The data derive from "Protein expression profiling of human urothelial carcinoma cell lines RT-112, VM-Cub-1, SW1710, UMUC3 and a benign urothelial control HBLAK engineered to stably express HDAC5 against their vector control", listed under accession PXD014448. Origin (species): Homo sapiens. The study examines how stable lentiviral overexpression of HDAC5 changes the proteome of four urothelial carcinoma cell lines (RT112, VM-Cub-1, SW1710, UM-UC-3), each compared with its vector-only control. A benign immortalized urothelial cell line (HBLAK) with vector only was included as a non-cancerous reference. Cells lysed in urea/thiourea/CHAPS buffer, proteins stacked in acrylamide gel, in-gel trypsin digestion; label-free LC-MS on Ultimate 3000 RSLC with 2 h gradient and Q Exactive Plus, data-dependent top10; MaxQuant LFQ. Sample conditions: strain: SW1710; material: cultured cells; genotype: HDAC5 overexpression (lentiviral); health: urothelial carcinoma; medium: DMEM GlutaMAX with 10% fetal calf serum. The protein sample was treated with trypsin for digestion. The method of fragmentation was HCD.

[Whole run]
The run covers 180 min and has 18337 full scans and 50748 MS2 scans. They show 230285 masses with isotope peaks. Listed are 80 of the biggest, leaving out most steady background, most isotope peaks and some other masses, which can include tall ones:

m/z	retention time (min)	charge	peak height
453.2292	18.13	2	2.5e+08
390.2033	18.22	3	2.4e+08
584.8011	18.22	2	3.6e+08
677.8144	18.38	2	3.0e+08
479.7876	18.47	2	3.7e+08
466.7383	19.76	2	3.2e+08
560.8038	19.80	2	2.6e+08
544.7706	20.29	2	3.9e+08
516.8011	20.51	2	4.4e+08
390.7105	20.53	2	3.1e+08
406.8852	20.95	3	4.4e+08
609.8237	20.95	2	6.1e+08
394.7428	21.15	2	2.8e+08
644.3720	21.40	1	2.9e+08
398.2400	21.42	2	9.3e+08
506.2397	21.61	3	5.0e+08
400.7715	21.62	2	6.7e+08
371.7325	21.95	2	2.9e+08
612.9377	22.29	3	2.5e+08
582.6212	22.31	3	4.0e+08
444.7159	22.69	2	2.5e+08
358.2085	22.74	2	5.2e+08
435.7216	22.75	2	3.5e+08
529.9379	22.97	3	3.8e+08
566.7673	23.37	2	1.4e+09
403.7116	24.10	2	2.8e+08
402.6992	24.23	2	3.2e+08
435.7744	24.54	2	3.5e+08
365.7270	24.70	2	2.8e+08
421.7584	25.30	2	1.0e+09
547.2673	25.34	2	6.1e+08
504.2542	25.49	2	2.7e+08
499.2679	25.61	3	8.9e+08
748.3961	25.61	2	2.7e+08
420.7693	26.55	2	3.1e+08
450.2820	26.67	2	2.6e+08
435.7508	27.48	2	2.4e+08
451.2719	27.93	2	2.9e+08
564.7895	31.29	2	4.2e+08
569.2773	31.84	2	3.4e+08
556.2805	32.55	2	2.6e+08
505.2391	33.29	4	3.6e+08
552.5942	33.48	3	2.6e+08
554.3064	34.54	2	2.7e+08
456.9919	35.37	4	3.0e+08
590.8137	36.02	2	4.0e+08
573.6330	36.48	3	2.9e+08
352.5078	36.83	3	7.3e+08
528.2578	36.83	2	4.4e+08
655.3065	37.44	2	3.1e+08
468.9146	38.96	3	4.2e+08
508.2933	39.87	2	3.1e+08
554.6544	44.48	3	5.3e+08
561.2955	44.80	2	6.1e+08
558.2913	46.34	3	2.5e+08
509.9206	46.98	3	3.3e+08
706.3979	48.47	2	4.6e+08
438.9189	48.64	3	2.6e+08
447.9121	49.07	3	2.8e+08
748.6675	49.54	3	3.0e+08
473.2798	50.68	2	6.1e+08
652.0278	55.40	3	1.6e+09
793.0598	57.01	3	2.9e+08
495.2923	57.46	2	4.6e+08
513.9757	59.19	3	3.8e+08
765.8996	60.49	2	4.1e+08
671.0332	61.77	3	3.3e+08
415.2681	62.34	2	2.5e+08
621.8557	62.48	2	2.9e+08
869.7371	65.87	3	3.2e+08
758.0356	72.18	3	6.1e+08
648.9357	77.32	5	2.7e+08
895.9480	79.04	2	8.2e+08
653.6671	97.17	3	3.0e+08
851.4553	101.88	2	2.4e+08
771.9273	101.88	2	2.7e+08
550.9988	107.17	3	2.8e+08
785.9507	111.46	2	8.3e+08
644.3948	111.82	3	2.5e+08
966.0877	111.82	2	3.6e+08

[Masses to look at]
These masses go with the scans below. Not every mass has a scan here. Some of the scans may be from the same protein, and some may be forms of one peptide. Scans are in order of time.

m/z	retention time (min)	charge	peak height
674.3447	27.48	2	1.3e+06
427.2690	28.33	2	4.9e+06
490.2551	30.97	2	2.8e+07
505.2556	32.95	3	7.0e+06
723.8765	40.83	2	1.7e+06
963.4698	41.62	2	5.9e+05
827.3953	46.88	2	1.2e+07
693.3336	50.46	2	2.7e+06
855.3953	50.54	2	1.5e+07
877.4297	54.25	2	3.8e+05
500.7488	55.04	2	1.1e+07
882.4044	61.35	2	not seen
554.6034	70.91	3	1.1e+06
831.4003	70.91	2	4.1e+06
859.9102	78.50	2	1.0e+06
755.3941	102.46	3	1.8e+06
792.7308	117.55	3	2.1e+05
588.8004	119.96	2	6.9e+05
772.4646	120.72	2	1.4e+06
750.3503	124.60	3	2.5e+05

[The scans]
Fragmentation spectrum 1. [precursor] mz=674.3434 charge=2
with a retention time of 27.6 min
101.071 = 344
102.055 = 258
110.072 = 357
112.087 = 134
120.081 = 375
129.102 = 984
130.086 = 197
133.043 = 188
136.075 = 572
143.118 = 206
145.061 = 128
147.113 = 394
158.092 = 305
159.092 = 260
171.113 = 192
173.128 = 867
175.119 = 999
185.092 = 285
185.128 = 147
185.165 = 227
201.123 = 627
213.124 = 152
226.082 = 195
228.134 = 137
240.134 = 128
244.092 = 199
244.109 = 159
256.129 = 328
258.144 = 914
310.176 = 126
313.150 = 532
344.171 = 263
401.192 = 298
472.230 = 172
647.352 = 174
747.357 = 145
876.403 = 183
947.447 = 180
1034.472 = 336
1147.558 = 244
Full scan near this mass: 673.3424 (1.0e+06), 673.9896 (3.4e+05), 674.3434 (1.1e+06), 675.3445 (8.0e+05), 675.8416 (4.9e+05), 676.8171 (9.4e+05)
Best match: TVLSAESEELNR [firm, 99%]
Protein: Mediator of RNA polymerase II transcription subunit 23 (MED23, Q9ULK4)
Fragment annotation: 102.055 = immonium E, 112.087 = immonium R-NH3, 158.092 = y1-NH3, 173.128 = a2, 175.119 = y1, 201.123 = b2, 747.357 = y6, 876.403 = y7, 947.447 = y8, 1034.472 = y9, 1147.558 = y10

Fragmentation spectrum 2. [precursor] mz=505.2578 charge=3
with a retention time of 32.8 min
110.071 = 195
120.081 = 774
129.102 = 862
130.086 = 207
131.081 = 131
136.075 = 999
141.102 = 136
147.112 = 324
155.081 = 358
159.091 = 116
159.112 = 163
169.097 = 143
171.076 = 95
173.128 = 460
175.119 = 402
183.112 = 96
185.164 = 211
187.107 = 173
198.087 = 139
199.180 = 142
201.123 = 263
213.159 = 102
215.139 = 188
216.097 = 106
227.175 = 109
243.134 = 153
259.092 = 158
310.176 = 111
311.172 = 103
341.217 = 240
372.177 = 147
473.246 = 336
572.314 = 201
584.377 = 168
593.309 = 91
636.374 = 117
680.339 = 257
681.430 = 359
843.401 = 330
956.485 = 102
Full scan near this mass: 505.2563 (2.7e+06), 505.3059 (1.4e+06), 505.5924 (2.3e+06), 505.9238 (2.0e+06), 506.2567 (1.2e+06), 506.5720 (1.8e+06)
Best match: VSLEEIYSGC[Carbamidomethyl]TKK [firm, 99%]
Protein: DnaJ homolog subfamily B member 1 (DNAJB1, P25685)
Fragment annotation: 129.102 = y1-H2O, 130.086 = y1-NH3, 136.075 = immonium Y, 147.112 = y1, 159.112 = a2, 169.097 = b2-H2O, 187.107 = b2, 372.177 = LEE internal, 593.309 = y5, 680.339 = y6, 843.401 = y7, 956.485 = y8

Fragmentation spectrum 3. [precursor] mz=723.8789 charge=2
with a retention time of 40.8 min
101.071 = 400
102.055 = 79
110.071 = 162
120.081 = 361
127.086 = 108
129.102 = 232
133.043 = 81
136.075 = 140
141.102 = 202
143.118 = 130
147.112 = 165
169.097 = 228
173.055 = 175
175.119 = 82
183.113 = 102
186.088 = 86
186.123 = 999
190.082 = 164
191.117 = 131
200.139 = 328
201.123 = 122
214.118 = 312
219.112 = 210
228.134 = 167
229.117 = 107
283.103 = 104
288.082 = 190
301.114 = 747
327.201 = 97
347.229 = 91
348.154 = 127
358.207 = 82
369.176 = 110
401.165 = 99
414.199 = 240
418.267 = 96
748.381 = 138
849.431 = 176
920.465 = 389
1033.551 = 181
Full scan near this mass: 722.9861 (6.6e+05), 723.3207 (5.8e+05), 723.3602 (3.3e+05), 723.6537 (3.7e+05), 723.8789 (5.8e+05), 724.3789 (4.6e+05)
Best match: DGQLIATGSADASIK [firm, 99%]
Protein: Cleavage stimulation factor subunit 1 (CSTF1, Q05048)
Fragment annotation: 101.071 = immonium Q, 129.102 = y1-H2O, 147.112 = y1, 173.055 = b2, 283.103 = b3-H2O, 301.114 = b3, 347.229 = y3, 414.199 = b4, 418.267 = y4, 748.381 = y8, 849.431 = y9, 920.465 = y10, 1033.551 = y11

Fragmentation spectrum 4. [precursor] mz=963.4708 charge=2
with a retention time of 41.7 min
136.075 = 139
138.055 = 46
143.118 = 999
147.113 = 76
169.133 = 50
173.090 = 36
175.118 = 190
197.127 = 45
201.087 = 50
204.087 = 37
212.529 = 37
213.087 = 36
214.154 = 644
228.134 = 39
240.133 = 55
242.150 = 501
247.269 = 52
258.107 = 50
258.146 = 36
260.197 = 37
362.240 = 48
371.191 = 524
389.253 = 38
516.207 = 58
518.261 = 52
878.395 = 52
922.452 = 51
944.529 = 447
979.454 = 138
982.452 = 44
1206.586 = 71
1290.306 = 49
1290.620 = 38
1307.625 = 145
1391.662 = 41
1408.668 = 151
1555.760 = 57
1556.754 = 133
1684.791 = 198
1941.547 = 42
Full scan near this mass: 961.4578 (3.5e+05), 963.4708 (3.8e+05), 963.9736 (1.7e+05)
Best match: [Carbamidomethyl]-IAEFTTNLTEEEEKSK [fair, 70%]
Protein: Myosin-9 (MYH9, P35579), if the peptide is right
Fragment annotation: 143.118 = a1, 147.113 = y1, 173.090 = AE-CO internal, 201.087 = AE internal, 214.154 = a2, 228.134 = NL internal, 240.133 = EK-H2O internal, 242.150 = b2, 258.146 = EK internal, 362.240 = y3, 371.191 = b3, 518.261 = b4, 979.454 = y8, 1206.586 = y10, 1290.620 = y11-NH3, 1307.625 = y11, 1391.662 = y12-NH3, 1408.668 = y12, 1555.760 = y13, 1684.791 = y14

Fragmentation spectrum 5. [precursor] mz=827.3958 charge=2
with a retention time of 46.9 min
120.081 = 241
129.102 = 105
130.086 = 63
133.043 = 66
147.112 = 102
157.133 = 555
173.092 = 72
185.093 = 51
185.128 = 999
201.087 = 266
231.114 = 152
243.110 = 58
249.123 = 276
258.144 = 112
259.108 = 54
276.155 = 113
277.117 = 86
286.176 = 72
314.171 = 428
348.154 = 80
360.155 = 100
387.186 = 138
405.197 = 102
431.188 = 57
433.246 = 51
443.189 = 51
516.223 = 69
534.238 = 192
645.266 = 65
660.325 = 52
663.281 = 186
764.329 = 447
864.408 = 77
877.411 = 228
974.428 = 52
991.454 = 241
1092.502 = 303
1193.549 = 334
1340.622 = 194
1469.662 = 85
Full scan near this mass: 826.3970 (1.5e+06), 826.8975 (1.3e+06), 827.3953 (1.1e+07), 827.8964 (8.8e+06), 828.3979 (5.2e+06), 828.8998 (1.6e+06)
Best match: IAEFTTNLTEEEEK [firm, 99%]
Protein: Myosin-9 (MYH9, P35579)
Fragment annotation: 120.081 = immonium F, 129.102 = y1-H2O, 130.086 = y1-NH3, 147.112 = y1, 157.133 = a2, 173.092 = AE-CO internal, 185.128 = b2, 201.087 = AE internal, 231.114 = FT-H2O internal, 249.123 = FT internal, 258.144 = y2-H2O, 259.108 = EF-H2O internal, 276.155 = y2, 277.117 = EF internal, 286.176 = a3, 314.171 = b3, 348.154 = AEF internal, 387.186 = y3-H2O, 405.197 = y3, 534.238 = y4, 645.266 = y5-H2O, 663.281 = y5, 764.329 = y6, 877.411 = y7, 974.428 = y8-NH3, 991.454 = y8, 1092.502 = y9, 1193.549 = y10, 1340.622 = y11, 1469.662 = y12

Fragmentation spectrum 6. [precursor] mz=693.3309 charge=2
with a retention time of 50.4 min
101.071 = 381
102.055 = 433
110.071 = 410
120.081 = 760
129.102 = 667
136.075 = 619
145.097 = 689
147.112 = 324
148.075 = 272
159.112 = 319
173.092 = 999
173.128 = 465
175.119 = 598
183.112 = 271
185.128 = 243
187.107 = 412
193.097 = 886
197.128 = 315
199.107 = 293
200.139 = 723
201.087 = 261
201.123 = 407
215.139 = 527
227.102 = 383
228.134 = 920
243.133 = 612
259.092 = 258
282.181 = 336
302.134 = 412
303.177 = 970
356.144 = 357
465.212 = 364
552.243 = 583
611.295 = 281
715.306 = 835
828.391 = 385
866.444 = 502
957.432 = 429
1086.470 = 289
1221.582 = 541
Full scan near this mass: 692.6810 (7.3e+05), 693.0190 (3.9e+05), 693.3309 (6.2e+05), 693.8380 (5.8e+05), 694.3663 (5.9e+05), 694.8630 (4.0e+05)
Relative to scan 2, the neutral mass is about 128.10 Da lighter. Recurring here: scan 2's b2 and y1. Moved by the same mass: scan 2's y5 to 465.212 (y4 here), y6 to 552.243 (y5 here), y7 to 715.306 (y6 here), y8 to 828.391 (y7 here).
Best match: VSLEEIYSGC[Carbamidomethyl]TK [good, 90%]
Protein: DnaJ homolog subfamily B member 1 (DNAJB1, P25685) (or a close relative)
Fragment annotation: 102.055 = immonium E, 129.102 = y1-H2O, 136.075 = immonium Y, 147.112 = y1, 159.112 = a2, 187.107 = b2, 282.181 = b3-H2O, 465.212 = y4, 552.243 = y5, 715.306 = y6, 828.391 = y7, 957.432 = y8, 1086.470 = y9

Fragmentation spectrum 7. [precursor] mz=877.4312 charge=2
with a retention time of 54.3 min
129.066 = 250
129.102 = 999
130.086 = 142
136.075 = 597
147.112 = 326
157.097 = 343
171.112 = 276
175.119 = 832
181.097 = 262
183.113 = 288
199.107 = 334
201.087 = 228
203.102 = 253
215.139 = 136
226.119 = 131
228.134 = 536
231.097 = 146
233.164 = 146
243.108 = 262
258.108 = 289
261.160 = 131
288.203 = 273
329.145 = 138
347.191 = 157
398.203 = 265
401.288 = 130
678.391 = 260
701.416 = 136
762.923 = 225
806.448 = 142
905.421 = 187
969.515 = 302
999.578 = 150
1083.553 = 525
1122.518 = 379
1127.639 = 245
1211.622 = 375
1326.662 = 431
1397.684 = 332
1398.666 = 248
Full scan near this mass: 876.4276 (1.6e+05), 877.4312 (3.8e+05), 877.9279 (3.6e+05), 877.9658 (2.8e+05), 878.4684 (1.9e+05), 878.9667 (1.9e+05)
Best match: VGAEADQNYQNYILR [firm, 99%]
Protein: FH1/FH2 domain-containing protein 3 (FHOD3, Q2V2M9)
Fragment annotation: 129.066 = GA internal, 129.102 = a2, 136.075 = immonium Y, 157.097 = b2, 175.119 = y1, 201.087 = AE internal, 228.134 = b3, 243.108 = QN internal, 258.108 = GAE internal, 288.203 = y2, 329.145 = GAEA internal, 401.288 = y3, 678.391 = y5, 806.448 = y6, 969.515 = y7, 1083.553 = y8, 1211.622 = y9, 1326.662 = y10, 1397.684 = y11

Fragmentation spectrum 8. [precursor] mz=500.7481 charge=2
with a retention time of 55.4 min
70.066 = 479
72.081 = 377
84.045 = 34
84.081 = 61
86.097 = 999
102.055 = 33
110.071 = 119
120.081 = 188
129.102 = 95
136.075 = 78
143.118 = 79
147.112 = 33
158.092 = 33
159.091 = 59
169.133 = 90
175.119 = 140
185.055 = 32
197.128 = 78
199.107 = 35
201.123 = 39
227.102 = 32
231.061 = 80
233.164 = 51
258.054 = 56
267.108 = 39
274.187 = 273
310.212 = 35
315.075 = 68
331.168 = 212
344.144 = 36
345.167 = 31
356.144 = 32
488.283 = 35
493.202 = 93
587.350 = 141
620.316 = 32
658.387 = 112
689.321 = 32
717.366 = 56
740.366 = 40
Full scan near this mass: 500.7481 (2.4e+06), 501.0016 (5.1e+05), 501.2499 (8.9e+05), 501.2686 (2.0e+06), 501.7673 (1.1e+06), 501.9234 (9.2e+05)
Best match: C[Pyro-carbamidomethyl]NGVLEGIR [speculative, 30%]
Protein: Myosin-9 (MYH9, P35579) (or a close relative), if the peptide is right
Fragment annotation: 72.081 = immonium V, 84.045 = immonium E-H2O, 86.097 = immonium L/I, 102.055 = immonium E, 158.092 = y1-NH3, 175.119 = y1, 258.054 = b2, 315.075 = b3, 587.350 = y5

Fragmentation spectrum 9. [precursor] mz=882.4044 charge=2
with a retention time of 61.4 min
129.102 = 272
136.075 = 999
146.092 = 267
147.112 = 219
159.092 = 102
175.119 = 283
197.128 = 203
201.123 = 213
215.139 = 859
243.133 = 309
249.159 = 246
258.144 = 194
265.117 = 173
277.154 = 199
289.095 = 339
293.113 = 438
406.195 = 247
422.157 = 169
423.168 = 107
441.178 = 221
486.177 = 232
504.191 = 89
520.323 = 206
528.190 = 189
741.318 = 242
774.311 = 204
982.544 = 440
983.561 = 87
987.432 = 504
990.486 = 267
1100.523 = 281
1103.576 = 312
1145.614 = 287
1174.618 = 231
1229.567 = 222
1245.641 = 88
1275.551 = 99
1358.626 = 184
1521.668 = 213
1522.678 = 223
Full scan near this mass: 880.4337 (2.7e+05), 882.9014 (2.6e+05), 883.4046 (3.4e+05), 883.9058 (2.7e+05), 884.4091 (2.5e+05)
Best match: EIYEELGRPGEEDLD [good, 90%]
Protein: Zinc finger MYM-type protein 3 (ZMYM3, Q14202)
Fragment annotation: 136.075 = immonium Y, 215.139 = a2, 243.133 = b2, 249.159 = IY-CO internal, 265.117 = YE-CO internal, 277.154 = IY internal, 293.113 = YE internal, 406.195 = b3, 422.157 = YEE internal, 528.190 = PGEED internal, 774.311 = y7, 987.432 = y9, 990.486 = b8, 1100.523 = y10, 1229.567 = y11, 1521.668 = y13, 1522.678 = y13 isotope

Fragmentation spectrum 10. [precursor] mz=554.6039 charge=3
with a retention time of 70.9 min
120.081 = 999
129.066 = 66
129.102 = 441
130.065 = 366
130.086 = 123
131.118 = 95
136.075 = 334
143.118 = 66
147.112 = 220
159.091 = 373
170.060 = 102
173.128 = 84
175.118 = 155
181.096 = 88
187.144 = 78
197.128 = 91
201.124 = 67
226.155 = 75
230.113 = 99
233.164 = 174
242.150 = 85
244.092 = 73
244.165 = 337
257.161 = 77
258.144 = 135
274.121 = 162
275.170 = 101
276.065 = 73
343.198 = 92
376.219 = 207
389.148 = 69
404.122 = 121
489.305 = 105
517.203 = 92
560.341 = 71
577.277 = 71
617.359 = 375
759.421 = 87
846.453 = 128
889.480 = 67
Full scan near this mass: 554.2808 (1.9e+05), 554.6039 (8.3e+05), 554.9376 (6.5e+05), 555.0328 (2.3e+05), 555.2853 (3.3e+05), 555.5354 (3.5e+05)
Best match: IC[Carbamidomethyl]DQWDNLGALTQK [firm, 99%]
Protein: Alpha-actinin-1 (ACTN1, P12814)
Fragment annotation: 129.102 = y1-H2O, 130.086 = y1-NH3, 147.112 = y1, 159.091 = immonium W, 242.150 = LGA internal, 257.161 = y2-H2O, 258.144 = y2-NH3, 274.121 = b2, 275.170 = y2, 343.198 = LTQ internal, 376.219 = y3, 389.148 = b3, 404.122 = C[Carbamidomethyl]DQ internal, 489.305 = y4, 517.203 = b4, 560.341 = y5, 617.359 = y6

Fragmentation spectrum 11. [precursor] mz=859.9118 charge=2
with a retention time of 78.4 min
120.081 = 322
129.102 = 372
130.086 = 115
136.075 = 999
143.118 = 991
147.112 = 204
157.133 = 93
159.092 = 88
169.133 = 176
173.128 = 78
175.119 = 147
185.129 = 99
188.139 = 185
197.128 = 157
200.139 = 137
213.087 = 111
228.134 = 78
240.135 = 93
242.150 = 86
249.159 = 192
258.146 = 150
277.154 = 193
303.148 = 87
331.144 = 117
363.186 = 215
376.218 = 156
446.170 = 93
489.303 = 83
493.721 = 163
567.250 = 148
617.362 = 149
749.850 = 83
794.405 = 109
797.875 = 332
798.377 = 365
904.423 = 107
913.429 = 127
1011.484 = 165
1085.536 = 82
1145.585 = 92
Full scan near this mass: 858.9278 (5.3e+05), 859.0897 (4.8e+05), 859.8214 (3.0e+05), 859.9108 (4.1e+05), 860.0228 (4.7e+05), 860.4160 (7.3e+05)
Against scan 10, this peptide measures about 57.02 Da heavier. Recurring here: that scan's y1, y3, y4 and y6. Shifted by that mass: that scan's b2 to 331.144, b3 to 446.170.
Best match: [Carbamidomethyl]-IC[Carbamidomethyl]DQWDNLGALTQK [good, 90%]
Protein: Alpha-actinin-1 (ACTN1, P12814)
Fragment annotation: 129.102 = y1-H2O, 130.086 = y1-NH3, 143.118 = a1, 147.112 = y1, 159.092 = immonium W, 242.150 = LGA internal, 258.146 = y2-NH3, 303.148 = a2, 331.144 = b2, 376.218 = y3, 446.170 = b3, 489.303 = y4, 617.362 = y6, 1145.585 = y10

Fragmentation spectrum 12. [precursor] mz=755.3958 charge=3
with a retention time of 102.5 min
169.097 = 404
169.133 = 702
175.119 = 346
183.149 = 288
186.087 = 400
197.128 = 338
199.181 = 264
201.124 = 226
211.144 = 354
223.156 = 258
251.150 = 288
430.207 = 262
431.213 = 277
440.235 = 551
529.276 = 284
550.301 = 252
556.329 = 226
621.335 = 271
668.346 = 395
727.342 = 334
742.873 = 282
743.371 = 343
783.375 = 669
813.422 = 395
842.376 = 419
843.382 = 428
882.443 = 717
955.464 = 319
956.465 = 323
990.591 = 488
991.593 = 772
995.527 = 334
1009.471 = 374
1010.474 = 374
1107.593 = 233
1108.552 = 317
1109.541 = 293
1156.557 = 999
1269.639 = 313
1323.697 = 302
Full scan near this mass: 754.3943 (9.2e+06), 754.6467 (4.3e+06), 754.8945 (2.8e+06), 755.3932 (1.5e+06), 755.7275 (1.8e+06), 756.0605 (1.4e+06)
Best match: [Carbamidomethyl]-TRLQQELDDLLVDLDHQR [fair, 65%]
Protein: Myosin-9 (MYH9, P35579), if the peptide is right
Fragment annotation: 175.119 = y1, 440.235 = y3, 668.346 = y5, 783.375 = y6, 813.422 = b6, 882.443 = y7, 995.527 = y8, 1156.557 = b9, 1269.639 = b10

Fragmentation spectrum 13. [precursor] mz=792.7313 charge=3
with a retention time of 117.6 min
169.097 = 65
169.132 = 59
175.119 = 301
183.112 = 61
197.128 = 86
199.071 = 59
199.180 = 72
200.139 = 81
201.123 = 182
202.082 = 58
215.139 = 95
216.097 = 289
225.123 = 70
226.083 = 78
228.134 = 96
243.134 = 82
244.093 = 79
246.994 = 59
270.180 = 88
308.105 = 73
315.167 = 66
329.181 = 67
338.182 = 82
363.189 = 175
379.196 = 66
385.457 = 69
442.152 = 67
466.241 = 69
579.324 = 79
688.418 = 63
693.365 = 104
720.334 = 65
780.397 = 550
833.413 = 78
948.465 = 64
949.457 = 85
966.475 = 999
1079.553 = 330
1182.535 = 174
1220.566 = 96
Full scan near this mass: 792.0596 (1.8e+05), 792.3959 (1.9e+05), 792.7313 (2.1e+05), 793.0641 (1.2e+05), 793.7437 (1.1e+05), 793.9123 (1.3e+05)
Best match: LGVFC[Carbamidomethyl]FSQENIIWSNLQYR isolated at M+2 [firm, 98%]
Protein: Thrombospondin-3 (THBS3, P49746)
Fragment annotation: 175.119 = y1, 200.139 = NI-CO internal, 202.082 = SN internal, 216.097 = SQ internal, 226.083 = EN-H2O internal, 228.134 = NI internal, 244.093 = EN internal, 270.180 = b3, 308.105 = FC[Carbamidomethyl] internal, 315.167 = SNL internal, 338.182 = y2, 466.241 = y3, 579.324 = y4, 693.365 = y5, 780.397 = y6, 948.465 = y7-H2O, 949.457 = y7-NH3, 966.475 = y7, 1079.553 = y8, 1182.535 = b10

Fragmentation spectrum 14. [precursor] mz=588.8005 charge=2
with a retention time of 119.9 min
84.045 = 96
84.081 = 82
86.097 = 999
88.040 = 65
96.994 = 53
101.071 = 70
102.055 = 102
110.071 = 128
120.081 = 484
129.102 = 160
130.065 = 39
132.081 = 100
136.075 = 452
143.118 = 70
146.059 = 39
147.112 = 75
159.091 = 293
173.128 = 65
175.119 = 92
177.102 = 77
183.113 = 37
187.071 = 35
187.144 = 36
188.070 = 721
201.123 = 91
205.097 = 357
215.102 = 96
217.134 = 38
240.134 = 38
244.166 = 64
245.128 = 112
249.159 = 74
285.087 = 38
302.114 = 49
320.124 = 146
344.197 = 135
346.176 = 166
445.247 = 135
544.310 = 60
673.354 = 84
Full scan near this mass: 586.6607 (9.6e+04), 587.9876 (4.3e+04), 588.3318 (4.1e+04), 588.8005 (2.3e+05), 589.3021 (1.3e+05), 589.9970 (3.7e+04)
Best match: TPFVVEIADW [firm, 99%]
Protein: Peptidyl-prolyl cis-trans isomerase C (PPIC, P45877)
Fragment annotation: 84.045 = immonium E-H2O, 86.097 = immonium L/I, 88.040 = immonium D, 102.055 = immonium E, 120.081 = immonium F, 159.091 = immonium W, 187.071 = AD internal, 205.097 = y1, 217.134 = PF-CO internal, 245.128 = PF internal, 302.114 = y2-H2O, 320.124 = y2, 344.197 = PFV internal, 346.176 = b3, 445.247 = b4, 544.310 = b5, 673.354 = b6

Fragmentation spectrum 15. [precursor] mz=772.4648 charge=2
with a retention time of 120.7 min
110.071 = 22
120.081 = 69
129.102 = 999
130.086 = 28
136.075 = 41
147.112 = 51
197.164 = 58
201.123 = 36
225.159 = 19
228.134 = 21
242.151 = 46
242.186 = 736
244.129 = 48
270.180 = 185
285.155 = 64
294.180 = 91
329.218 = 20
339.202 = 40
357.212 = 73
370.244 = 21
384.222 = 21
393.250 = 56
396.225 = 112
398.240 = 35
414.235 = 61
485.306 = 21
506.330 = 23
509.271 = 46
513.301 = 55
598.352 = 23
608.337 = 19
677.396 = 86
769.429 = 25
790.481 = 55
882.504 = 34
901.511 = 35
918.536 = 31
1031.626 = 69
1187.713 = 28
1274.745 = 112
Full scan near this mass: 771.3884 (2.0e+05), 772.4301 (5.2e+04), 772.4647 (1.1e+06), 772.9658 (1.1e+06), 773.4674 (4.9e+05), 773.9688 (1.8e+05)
Best match: [Carbamidomethyl]-VISGVLQLGNIVFK [fair, 75%]
Protein: Myosin-9 (MYH9, P35579), if the peptide is right
Fragment annotation: 120.081 = immonium F, 129.102 = a1, 130.086 = y1-NH3, 147.112 = y1, 201.123 = IS internal, 228.134 = NI internal, 242.151 = LQ internal, 242.186 = a2, 244.129 = SGV internal, 270.180 = b2, 285.155 = LGN internal, 294.180 = y2, 329.218 = a3, 339.202 = b3-H2O, 357.212 = b3, 384.222 = GNIV internal, 393.250 = y3, 396.225 = b4-H2O, 398.240 = GVLQ internal, 414.235 = b4, 485.306 = a5, 506.330 = y4, 513.301 = b5, 677.396 = y6, 790.481 = y7, 901.511 = y8-NH3, 918.536 = y8, 1031.626 = y9, 1187.713 = y11, 1274.745 = y12

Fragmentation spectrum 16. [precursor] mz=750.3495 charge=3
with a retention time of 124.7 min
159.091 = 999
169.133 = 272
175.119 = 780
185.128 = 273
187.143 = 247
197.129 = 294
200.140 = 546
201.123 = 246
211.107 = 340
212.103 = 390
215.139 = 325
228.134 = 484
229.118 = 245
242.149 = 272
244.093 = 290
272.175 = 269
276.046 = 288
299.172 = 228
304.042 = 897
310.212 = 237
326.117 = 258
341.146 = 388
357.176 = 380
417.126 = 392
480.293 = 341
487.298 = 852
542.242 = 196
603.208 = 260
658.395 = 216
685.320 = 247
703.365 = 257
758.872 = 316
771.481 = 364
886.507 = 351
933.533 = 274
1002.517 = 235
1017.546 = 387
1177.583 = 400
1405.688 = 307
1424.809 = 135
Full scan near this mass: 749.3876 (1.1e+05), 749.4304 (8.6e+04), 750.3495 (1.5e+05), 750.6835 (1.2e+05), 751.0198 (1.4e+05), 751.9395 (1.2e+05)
Best match: C[Pyro-carbamidomethyl]C[Carbamidomethyl]LWIQDLC[Carbamidomethyl]MDLQNLKR [good, 90%]
Protein: Adenylosuccinate lyase (ADSL, P30566)
Fragment annotation: 159.091 = immonium W, 175.119 = y1, 200.140 = y3-NH3++, 201.123 = DL-CO internal, 228.134 = NL internal, 229.118 = DL internal, 242.149 = IQ internal, 244.093 = QD internal, 276.046 = a2, 304.042 = b2, 357.176 = IQD internal, 417.126 = b3, 603.208 = b4, 658.395 = y5, 758.872 = y12-NH3++, 771.481 = y6, 886.507 = y7, 1017.546 = y8, 1177.583 = y9, 1405.688 = y11

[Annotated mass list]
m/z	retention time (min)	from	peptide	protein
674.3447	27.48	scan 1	TVLSAESEELNR	MED23
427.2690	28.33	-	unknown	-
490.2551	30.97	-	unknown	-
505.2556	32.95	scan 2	VSLEEIYSGC[Carbamidomethyl]TKK	DNAJB1
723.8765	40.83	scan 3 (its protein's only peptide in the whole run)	DGQLIATGSADASIK	CSTF1 (rests on one peptide)
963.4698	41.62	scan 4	[Carbamidomethyl]-IAEFTTNLTEEEEKSK (uncertain)	MYH9, if the peptide is right
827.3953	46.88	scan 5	IAEFTTNLTEEEEK	MYH9
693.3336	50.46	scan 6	VSLEEIYSGC[Carbamidomethyl]TK	DNAJB1 (or a close relative)
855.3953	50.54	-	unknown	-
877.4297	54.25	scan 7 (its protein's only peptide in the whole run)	VGAEADQNYQNYILR	FHOD3 (rests on one peptide)
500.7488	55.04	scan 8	C[Pyro-carbamidomethyl]NGVLEGIR (only a guess)	MYH9 (or a close relative), if the peptide is right
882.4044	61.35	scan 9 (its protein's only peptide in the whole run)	EIYEELGRPGEEDLD	ZMYM3 (rests on one peptide)
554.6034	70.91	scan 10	IC[Carbamidomethyl]DQWDNLGALTQK	ACTN1
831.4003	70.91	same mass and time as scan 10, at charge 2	IC[Carbamidomethyl]DQWDNLGALTQK	ACTN1
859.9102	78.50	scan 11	[Carbamidomethyl]-IC[Carbamidomethyl]DQWDNLGALTQK	ACTN1
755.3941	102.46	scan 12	[Carbamidomethyl]-TRLQQELDDLLVDLDHQR (uncertain)	MYH9, if the peptide is right
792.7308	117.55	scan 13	LGVFC[Carbamidomethyl]FSQENIIWSNLQYR isolated at M+2	THBS3
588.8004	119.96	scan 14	TPFVVEIADW	PPIC
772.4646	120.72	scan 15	[Carbamidomethyl]-VISGVLQLGNIVFK (uncertain)	MYH9, if the peptide is right
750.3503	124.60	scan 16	C[Pyro-carbamidomethyl]C[Carbamidomethyl]LWIQDLC[Carbamidomethyl]MDLQNLKR	ADSL

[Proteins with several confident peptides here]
- Scans 2 and 6: 2 peptides of DnaJ homolog subfamily B member 1 (DNAJB1, P25685). These scans cover residues 170-182 of its 340 residues. 1 of the peptides could also come from a close relative.